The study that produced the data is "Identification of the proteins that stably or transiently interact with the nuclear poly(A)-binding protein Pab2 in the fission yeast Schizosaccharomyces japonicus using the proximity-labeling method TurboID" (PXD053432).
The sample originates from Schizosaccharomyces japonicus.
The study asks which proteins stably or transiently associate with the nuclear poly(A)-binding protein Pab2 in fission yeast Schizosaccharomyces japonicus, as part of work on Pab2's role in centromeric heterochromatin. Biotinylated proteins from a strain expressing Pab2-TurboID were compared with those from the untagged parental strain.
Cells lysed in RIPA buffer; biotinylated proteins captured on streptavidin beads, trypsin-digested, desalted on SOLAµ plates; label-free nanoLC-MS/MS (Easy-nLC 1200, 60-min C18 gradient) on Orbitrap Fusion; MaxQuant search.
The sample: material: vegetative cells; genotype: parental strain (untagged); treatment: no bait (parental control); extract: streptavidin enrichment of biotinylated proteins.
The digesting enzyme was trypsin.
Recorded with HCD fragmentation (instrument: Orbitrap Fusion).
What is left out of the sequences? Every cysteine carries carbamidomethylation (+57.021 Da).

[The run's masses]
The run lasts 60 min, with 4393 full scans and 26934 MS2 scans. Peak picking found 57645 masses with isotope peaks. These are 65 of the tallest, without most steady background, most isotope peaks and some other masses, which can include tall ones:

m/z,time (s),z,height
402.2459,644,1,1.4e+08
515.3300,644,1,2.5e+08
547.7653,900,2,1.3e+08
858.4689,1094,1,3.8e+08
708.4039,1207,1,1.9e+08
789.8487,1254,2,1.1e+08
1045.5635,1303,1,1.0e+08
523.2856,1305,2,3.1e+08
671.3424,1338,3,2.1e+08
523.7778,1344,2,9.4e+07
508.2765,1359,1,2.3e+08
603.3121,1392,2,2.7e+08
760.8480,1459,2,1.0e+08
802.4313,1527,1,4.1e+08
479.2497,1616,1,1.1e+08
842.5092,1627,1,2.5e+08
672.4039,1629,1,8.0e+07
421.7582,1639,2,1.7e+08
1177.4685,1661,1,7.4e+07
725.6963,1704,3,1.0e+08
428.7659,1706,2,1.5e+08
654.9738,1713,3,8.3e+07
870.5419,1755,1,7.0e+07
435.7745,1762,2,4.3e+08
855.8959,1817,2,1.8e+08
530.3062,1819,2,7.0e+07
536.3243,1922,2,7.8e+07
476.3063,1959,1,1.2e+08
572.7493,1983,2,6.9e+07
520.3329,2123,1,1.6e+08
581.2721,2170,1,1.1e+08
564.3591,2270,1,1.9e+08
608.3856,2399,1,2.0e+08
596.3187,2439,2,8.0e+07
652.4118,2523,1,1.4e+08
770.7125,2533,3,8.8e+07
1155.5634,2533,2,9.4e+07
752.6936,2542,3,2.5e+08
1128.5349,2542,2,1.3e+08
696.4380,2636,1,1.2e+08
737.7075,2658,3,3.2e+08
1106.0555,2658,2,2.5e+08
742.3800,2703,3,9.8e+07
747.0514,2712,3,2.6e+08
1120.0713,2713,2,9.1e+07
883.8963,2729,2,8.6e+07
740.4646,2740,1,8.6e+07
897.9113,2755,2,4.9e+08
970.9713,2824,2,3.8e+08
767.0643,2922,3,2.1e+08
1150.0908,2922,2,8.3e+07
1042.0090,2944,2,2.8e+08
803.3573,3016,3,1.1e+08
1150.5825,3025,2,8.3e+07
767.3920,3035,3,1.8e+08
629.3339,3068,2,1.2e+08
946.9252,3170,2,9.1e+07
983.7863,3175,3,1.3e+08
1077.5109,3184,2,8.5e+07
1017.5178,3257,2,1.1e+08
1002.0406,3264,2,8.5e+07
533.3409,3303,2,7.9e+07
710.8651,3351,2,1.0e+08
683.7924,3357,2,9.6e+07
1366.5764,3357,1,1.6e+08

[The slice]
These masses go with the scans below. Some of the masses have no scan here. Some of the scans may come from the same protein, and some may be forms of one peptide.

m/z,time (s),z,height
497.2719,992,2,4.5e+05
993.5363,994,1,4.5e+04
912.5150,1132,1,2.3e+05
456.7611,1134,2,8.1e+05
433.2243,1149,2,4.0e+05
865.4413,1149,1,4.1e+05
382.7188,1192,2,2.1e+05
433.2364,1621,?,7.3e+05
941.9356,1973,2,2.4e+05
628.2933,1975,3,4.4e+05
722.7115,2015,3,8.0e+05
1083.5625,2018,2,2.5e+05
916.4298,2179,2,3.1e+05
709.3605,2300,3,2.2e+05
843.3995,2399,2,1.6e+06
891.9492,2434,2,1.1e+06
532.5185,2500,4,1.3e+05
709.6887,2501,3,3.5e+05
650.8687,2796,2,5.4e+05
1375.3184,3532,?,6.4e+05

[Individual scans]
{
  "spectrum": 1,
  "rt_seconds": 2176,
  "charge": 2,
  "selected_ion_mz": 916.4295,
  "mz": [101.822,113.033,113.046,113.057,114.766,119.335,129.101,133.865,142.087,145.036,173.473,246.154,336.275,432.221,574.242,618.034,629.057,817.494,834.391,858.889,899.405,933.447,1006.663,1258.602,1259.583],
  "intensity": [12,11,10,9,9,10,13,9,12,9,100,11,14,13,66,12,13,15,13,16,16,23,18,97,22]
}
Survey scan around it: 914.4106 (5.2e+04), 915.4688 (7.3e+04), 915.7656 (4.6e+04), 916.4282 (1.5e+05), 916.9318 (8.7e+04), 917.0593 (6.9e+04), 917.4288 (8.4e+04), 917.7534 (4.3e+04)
Fragment ions:
| m/z | ion |
|---|---|
| 246.154 | y2 +AR |
| 432.221 | y4 +GE |
| 933.447 | y8 |
| 1258.602 | y11 +PLD |
| 574.242 | b6 |
| 899.405 | b9 +PLD |
Peptide: AKGDSDPLDVCEIGEAR [0.90]
Source protein: Inorganic pyrophosphatase (ipp1, B6K0W1)

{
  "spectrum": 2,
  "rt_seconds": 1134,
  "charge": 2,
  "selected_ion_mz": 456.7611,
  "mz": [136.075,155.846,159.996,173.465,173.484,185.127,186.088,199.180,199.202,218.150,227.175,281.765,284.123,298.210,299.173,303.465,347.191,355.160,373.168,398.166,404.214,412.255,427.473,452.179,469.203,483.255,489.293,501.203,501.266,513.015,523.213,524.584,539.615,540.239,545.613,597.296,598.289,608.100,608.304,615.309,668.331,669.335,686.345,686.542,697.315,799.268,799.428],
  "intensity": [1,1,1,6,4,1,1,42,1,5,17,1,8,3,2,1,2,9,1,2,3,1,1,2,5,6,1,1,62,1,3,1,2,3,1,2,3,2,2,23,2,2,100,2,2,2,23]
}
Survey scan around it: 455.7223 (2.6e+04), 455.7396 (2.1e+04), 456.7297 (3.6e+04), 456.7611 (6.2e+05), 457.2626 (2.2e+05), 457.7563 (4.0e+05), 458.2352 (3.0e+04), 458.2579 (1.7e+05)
Fragment ions:
| m/z | ion |
|---|---|
| 218.150 | y2 +AK |
| 347.191 | y3 +E |
| 404.214 | y4 +G |
| 501.266 | y5 +P |
| 615.309 | y6 +N |
| 686.345 | y7 +A |
| 799.428 | y8 +L |
| 227.175 | b2 +LL |
| 298.210 | b3 +A |
| 412.255 | b4 +N |
| 483.255 | y5-H2O |
| 597.296 | y6-H2O |
| 668.331 | y7-H2O |
| 199.180 | a2 |
| 185.127 | internal-LA |
| 186.088 | internal-AN |
| 284.123 | internal-PGE |
| 299.173 | internal-LAN |
| 355.160 | internal-PGEA |
| 398.166 | internal-NPGE |
Peptide: LLANPGEAK [0.99]
Source protein: Inorganic pyrophosphatase (ipp1, B6K0W1)

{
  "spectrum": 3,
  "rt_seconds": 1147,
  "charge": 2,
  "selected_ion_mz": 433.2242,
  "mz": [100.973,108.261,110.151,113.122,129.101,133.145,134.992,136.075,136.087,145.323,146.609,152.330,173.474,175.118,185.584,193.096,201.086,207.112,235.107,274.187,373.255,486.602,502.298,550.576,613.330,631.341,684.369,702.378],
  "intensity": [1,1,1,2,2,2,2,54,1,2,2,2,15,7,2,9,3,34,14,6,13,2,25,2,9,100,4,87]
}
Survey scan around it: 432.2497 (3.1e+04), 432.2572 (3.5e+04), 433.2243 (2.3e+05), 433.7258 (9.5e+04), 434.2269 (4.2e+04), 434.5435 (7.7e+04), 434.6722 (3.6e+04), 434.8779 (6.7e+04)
Fragment ions:
| m/z | ion |
|---|---|
| 175.118 | y1 +R |
| 274.187 | y2 +V |
| 373.255 | y3 +V |
| 502.298 | y4 +E |
| 631.341 | y5 +E |
| 702.378 | y6 +A |
| 235.107 | b2 +YA |
| 613.330 | y5-H2O |
| 684.369 | y6-H2O |
| 207.112 | a2 |
| 201.086 | internal-AE |
| 136.075 | imm. Y |
Peptide: YAEEVVR [0.99]
Source protein: Inorganic pyrophosphatase (ipp1, B6K0W1)

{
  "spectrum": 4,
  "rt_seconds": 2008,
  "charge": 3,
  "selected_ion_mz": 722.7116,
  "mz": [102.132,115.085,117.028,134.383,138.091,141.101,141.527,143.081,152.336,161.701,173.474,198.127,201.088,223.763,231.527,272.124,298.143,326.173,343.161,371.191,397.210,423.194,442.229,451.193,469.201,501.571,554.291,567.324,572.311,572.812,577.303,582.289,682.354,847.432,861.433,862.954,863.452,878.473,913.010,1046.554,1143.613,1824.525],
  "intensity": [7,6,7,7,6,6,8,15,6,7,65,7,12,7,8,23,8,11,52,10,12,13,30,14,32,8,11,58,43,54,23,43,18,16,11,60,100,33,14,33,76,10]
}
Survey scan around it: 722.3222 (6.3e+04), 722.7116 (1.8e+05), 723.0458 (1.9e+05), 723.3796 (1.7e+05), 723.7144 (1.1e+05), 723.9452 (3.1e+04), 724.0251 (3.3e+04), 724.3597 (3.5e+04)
Fragment ions:
| m/z | ion |
|---|---|
| 567.324 | y5 |
| 682.354 | y6 +D |
| 878.473 | y8 +PV |
| 1046.554 | y10 +PA |
| 1143.613 | y11 +P |
| 572.311 | y11^2+ |
| 862.954 | y17^2+ |
| 143.081 | b2 +AA |
| 272.124 | b3 +E |
| 343.161 | b4 +A |
| 442.229 | b5 +V |
| 115.085 | a2 |
| 201.088 | internal-AE |
| 326.173 | internal-DLP |
| 371.191 | internal-AEAV |
| 397.210 | internal-EAVP |
| 469.201 | internal-PAGQD |
| 582.289 | internal-PAGQDL |
| 572.812 | y11^2+ M+1 |
| 863.452 | y17^2+ M+1 |
Peptide: AAEAVPAGQDLPPAPVDPSVHK [0.90]
Source protein: Inorganic pyrophosphatase (ipp1, B6K0W1)

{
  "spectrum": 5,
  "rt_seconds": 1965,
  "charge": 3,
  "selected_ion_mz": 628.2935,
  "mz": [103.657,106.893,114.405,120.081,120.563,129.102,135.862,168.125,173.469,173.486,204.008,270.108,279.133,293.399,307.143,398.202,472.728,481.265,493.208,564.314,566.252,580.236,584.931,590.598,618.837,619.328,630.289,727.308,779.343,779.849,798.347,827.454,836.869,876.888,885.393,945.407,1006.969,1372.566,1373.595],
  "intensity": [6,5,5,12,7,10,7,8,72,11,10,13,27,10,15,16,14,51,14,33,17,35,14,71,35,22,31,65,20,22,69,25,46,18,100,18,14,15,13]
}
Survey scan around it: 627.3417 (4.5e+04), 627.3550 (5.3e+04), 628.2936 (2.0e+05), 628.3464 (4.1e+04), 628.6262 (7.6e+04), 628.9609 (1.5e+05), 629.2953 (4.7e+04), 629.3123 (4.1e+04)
Fragment ions:
| m/z | ion |
|---|---|
| 307.143 | y2 +CK |
| 493.208 | y4 +GE |
| 580.236 | y5 +S |
| 727.308 | y6 +F |
| 798.347 | y7 +A |
| 945.407 | y8 +F |
| 1372.566 | y12 |
| 779.343 | y14^2+ +GK |
| 836.869 | y15^2+ +D |
| 885.393 | y16^2+ +P |
| 590.598 | y16^3+ |
| 129.102 | y1-H2O |
| 876.888 | y16-NH3^2+ |
| 779.849 | b15-H2O^2+ |
| 270.108 | internal-PDG |
| 398.202 | internal-PDGK |
| 120.081 | imm. F |
Peptide: IPDGKPENSFAFSGECK [0.99]
Source protein: Inorganic pyrophosphatase (ipp1, B6K0W1)

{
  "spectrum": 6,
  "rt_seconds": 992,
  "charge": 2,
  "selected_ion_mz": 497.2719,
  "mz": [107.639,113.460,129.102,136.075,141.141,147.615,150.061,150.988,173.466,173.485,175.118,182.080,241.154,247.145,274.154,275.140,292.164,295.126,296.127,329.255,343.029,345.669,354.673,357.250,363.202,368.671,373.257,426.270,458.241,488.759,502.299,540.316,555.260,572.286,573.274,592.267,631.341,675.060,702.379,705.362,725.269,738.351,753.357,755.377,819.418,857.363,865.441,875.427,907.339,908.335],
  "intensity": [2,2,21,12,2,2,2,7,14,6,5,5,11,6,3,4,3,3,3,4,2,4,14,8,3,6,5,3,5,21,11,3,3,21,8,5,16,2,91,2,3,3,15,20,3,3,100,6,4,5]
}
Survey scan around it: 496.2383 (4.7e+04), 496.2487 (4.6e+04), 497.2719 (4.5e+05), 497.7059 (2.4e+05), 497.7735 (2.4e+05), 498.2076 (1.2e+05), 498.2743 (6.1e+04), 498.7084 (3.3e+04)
Against scan 3, this peptide measures about 128.10 Da heavier. The peaks in common include that scan's y1, y3, y4, y5 and y6. Shifted by that mass: that scan's b2 to 363.202 (b3 here).
Fragment ions:
| m/z | ion |
|---|---|
| 175.118 | y1 +R |
| 373.257 | y3 +VV |
| 502.299 | y4 +E |
| 631.341 | y5 +E |
| 702.379 | y6 +A |
| 865.441 | y7 +Y |
| 292.164 | b2 +KY |
| 363.202 | b3 +A |
| 819.418 | b7 |
| 274.154 | b2-H2O |
| 275.140 | b2-NH3 |
| 488.759 | parent-NH3^2+ |
| 136.075 | imm. Y |
Peptide: KYAEEVVR [0.99]
Source protein: Inorganic pyrophosphatase (ipp1, B6K0W1)

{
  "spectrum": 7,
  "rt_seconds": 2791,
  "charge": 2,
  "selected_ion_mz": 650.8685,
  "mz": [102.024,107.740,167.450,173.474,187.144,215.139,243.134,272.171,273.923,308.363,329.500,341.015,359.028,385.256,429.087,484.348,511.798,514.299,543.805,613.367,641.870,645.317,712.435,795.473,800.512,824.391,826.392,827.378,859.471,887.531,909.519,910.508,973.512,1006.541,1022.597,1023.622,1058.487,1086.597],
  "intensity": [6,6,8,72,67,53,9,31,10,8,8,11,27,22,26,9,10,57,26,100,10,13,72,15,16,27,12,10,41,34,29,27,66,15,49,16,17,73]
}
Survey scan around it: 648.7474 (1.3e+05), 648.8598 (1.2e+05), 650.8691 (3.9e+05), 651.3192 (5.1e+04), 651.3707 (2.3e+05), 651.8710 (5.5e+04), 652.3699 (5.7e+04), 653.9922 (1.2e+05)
Fragment ions:
| m/z | ion |
|---|---|
| 272.171 | y2 +PR |
| 385.256 | y3 +I |
| 514.299 | y4 +E |
| 613.367 | y5 +V |
| 712.435 | y6 +V |
| 859.471 | y7 +M(+15.99) |
| 973.512 | y8 +N |
| 1086.597 | y9 +L |
| 543.805 | y9^2+ |
| 215.139 | b2 +TI |
| 795.473 | y7-CH4SO |
| 909.519 | y8-CH4SO |
| 1022.597 | y9-CH4SO |
| 187.144 | a2 |
| 641.870 | parent-H2O^2+ |
| 243.134 | internal-EI |
Peptide: TILNM(+15.99)VVEIPR [0.99]
Source protein: Inorganic pyrophosphatase (ipp1, B6K0W1)

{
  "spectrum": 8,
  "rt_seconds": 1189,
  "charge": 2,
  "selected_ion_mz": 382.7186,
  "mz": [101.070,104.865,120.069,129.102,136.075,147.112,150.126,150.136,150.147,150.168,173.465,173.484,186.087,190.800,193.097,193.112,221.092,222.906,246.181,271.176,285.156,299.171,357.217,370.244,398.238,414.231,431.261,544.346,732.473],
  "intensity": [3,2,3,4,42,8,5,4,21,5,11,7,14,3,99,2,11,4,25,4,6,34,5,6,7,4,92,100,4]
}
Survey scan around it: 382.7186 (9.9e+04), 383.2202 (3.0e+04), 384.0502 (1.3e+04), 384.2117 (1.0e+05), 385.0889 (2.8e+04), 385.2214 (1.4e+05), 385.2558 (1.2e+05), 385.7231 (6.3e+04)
Fragment ions:
| m/z | ion |
|---|---|
| 147.112 | y1 +K |
| 246.181 | y2 +V |
| 431.261 | y4 +GQ |
| 544.346 | y5 +I |
| 221.092 | b2 +GY |
| 129.102 | y1-H2O |
| 357.217 | y3-NH3 |
| 414.231 | y4-NH3 |
| 193.097 | a2 |
| 186.087 | internal-GQ |
| 285.156 | internal-GQV |
| 299.171 | internal-IGQ |
| 398.238 | internal-IGQV |
| 101.070 | imm. Q |
| 136.075 | imm. Y |
Peptide: GYIGQVK [0.65]; else another sequence or form [0.35]
Source protein: Inorganic pyrophosphatase (ipp1, B6K0W1), if the peptide is right

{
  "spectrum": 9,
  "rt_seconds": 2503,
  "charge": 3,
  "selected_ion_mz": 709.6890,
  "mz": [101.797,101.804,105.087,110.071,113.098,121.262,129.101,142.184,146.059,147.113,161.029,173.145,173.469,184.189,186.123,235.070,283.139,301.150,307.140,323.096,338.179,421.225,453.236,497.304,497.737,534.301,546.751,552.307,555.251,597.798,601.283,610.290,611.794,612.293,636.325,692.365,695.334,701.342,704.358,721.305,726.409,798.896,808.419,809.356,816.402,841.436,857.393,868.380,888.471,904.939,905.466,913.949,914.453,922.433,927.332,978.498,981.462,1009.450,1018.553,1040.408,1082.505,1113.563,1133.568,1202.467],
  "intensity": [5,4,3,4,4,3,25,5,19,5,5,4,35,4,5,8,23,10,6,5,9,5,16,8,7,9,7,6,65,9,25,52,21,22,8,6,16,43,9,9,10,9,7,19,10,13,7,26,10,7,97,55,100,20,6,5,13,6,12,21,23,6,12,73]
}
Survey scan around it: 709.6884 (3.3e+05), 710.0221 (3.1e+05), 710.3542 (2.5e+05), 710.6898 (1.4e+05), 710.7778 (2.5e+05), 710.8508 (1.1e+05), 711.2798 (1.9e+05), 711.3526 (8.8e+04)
Fragment ions:
| m/z | ion |
|---|---|
| 147.113 | y1 +K |
| 695.334 | y6 |
| 808.419 | y7 +L |
| 905.466 | y8 +P |
| 453.236 | y8^2+ |
| 1018.553 | y9 +I |
| 1133.568 | y10 +D |
| 913.949 | y16^2+ |
| 301.150 | b3 +N(+0.98)GK |
| 497.737 | b9^2+ |
| 555.251 | b10^2+ +D |
| 611.794 | b11^2+ +I |
| 129.101 | y1-H2O |
| 904.939 | y16-H2O^2+ |
| 283.139 | b3-H2O |
| 110.071 | imm. H |
| 612.293 | b11^2+ M+1 |
| 914.453 | y16^2+ M+1 |
Peptide: N(+0.98)GKPVSSWHDIPLYANAEK [0.85]; else another sequence or form [0.15]
Source protein: Inorganic pyrophosphatase (ipp1, B6K0W1)

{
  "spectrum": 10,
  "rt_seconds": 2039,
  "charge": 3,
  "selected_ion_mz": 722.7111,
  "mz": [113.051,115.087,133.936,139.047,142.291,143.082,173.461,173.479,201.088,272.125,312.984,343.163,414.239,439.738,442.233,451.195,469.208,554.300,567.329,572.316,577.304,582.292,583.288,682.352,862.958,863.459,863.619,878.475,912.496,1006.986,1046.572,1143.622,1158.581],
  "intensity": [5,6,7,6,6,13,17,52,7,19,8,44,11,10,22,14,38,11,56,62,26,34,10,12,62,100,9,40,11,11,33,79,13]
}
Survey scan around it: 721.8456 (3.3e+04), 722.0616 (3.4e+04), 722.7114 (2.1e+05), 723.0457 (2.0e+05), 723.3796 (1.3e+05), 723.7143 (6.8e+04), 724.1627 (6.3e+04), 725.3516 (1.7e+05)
The same precursor as scan 4. Shared peaks include scan 4's b5, y5, y6, y8, y10, y11, y11^2+ and y17^2+.
Fragment ions:
| m/z | ion |
|---|---|
| 567.329 | y5 |
| 682.352 | y6 +D |
| 878.475 | y8 +PV |
| 439.738 | y8^2+ |
| 1046.572 | y10 +PA |
| 1143.622 | y11 +P |
| 572.316 | y11^2+ |
| 862.958 | y17^2+ |
| 912.496 | y18^2+ +V |
| 143.082 | b2 +AA |
| 272.125 | b3 +E |
| 343.163 | b4 +A |
| 442.233 | b5 +V |
| 115.087 | a2 |
| 414.239 | a5 |
| 201.088 | internal-AE |
| 469.208 | internal-PAGQD |
| 577.304 | internal-PPAPVD |
| 582.292 | internal-PAGQDL |
| 863.459 | y17^2+ M+1 |
Peptide: AAEAVPAGQDLPPAPVDPSVHK [0.90]
Source protein: Inorganic pyrophosphatase (ipp1, B6K0W1)

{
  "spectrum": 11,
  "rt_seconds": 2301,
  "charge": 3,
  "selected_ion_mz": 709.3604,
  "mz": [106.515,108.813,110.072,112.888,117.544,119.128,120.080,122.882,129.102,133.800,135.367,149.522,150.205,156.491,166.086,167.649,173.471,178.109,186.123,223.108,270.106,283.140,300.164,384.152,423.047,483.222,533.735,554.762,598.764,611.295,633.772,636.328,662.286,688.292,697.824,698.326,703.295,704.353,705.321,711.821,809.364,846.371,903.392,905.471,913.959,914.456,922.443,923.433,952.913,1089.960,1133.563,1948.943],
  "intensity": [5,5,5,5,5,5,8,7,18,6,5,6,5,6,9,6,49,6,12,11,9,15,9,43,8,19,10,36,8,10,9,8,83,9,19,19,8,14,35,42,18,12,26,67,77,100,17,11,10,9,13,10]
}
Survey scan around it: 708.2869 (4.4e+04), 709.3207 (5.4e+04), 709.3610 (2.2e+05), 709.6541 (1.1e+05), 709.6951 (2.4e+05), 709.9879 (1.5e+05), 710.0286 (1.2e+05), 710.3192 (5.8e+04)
Against scan 9, this peptide measures about 0.99 Da lighter. Shared peaks include that scan's y8, y10 and y16^2+. Moved by the same mass, divided by the ion's charge: that scan's b3 to 300.164, b10^2+ to 554.762, b11^2+ to 611.295.
Fragment ions:
| m/z | ion |
|---|---|
| 905.471 | y8 |
| 1133.563 | y10 +DI |
| 913.959 | y16^2+ |
| 300.164 | b3 +NGK |
| 554.762 | b10^2+ |
| 611.295 | b11^2+ +I |
| 129.102 | y1-H2O |
| 283.140 | b3-NH3 |
| 110.072 | imm. H |
| 914.456 | y16^2+ M+1 |
Peptide: NGKPVSSWHDIPLYANAEK [0.60]; else another sequence or form [0.40]
Source protein: Inorganic pyrophosphatase (ipp1, B6K0W1), if the peptide is right

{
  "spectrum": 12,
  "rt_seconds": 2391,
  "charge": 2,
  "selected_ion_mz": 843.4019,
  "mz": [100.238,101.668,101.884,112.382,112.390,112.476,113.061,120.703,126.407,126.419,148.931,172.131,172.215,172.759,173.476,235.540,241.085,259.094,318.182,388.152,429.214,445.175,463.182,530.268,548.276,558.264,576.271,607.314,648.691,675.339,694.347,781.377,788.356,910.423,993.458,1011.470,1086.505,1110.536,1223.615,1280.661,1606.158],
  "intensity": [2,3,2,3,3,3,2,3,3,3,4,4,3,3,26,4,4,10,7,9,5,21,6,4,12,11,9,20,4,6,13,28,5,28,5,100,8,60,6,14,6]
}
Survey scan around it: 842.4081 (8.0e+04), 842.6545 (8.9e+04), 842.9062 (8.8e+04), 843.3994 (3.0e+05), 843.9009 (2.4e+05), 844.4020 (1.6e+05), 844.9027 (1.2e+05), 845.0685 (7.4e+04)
Fragment ions:
| m/z | ion |
|---|---|
| 607.314 | y5 |
| 694.347 | y6 +S |
| 781.377 | y7 +S |
| 910.423 | y8 +E |
| 1011.470 | y9 +T |
| 1110.536 | y10 +V |
| 1223.615 | y11 +L |
| 1280.661 | y12 +G |
| 259.094 | b2 +EE |
| 463.182 | b4 +FG |
| 576.271 | b5 +L |
| 675.339 | b6 +V |
| 993.458 | y9-H2O |
| 241.085 | b2-H2O |
| 388.152 | b3-H2O |
| 445.175 | b4-H2O |
| 558.264 | b5-H2O |
| 548.276 | a5 |
| 318.182 | internal-FGL |
Peptide: EEFGLVTESSPEYAK [0.99]
Source protein: Inorganic pyrophosphatase (ipp1, B6K0W1)

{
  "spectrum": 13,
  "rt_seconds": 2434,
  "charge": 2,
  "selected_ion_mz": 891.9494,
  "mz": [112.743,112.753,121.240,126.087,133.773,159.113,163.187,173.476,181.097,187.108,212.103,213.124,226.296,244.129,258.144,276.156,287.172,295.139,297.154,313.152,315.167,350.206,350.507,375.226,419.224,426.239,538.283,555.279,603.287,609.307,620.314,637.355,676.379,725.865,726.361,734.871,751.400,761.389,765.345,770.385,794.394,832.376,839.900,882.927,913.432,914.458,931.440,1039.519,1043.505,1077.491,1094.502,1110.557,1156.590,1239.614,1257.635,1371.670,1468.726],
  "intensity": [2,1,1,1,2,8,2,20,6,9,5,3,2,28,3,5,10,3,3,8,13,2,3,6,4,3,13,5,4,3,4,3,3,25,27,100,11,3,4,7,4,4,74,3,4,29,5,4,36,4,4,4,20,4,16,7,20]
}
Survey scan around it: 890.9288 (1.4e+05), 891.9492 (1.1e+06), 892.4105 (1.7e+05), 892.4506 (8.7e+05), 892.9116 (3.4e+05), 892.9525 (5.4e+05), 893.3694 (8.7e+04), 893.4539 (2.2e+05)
Fragment ions:
| m/z | ion |
|---|---|
| 276.156 | y2 +EK |
| 375.226 | y3 +V |
| 538.283 | y4 +Y |
| 637.355 | y5 +V |
| 751.400 | y6 +N |
| 914.458 | y7 +Y |
| 1043.505 | y8 +E |
| 1156.590 | y9 +L |
| 1257.635 | y10 +T |
| 1371.670 | y11 +N |
| 1468.726 | y12 +P |
| 734.871 | y12^2+ |
| 770.385 | y13^2+ +A |
| 187.108 | b2 +SV |
| 244.129 | b3 +G |
| 315.167 | b4 +A |
| 258.144 | y2-H2O |
| 1239.614 | y10-H2O |
| 620.314 | y10-H2O^2+ |
| 725.865 | y12-H2O^2+ |
| 726.361 | y12-NH3^2+ |
| 761.389 | y13-H2O^2+ |
| 297.154 | b4-H2O |
| 609.307 | b7-H2O |
| 159.113 | a2 |
| 287.172 | a4 |
| 212.103 | internal-PN |
| 295.139 | internal-PNT-H2O |
| 313.152 | internal-PNT |
| 555.279 | internal-PNTLE |
Peptide: SVGAPNTLEYNVYVEK [0.99]
Source protein: Inorganic pyrophosphatase (ipp1, B6K0W1)

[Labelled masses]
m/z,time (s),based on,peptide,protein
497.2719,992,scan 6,KYAEEVVR,ipp1
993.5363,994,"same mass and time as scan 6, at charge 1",KYAEEVVR,ipp1
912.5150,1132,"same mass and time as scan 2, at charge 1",LLANPGEAK,ipp1
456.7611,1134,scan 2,LLANPGEAK,ipp1
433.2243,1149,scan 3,YAEEVVR,ipp1
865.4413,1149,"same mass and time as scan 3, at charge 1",YAEEVVR,ipp1
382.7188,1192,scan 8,GYIGQVK (uncertain),"ipp1, if the peptide is right"
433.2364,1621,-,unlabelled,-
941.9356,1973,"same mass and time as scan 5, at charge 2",IPDGKPENSFAFSGECK,ipp1
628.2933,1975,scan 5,IPDGKPENSFAFSGECK,ipp1
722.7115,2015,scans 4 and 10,AAEAVPAGQDLPPAPVDPSVHK,ipp1
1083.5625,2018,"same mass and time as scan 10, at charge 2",AAEAVPAGQDLPPAPVDPSVHK,ipp1
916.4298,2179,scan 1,AKGDSDPLDVCEIGEAR,ipp1
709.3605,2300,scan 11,NGKPVSSWHDIPLYANAEK (uncertain),"ipp1, if the peptide is right"
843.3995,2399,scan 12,EEFGLVTESSPEYAK,ipp1
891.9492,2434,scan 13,SVGAPNTLEYNVYVEK,ipp1
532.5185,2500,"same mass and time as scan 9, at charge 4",N(+0.98)GKPVSSWHDIPLYANAEK,ipp1
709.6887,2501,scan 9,N(+0.98)GKPVSSWHDIPLYANAEK,ipp1
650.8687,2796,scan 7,TILNM(+15.99)VVEIPR,ipp1
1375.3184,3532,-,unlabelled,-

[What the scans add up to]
- Scans 1, 2, 3, 4, 5, 6, 7, 9, 10, 12 and 13: 10 peptides of Inorganic pyrophosphatase (ipp1, B6K0W1). These scans cover residues 8-53, 114-130, 196-212, 215-222 and 231-276 of its 285 residues. Scans 8 and 11 may belong here too.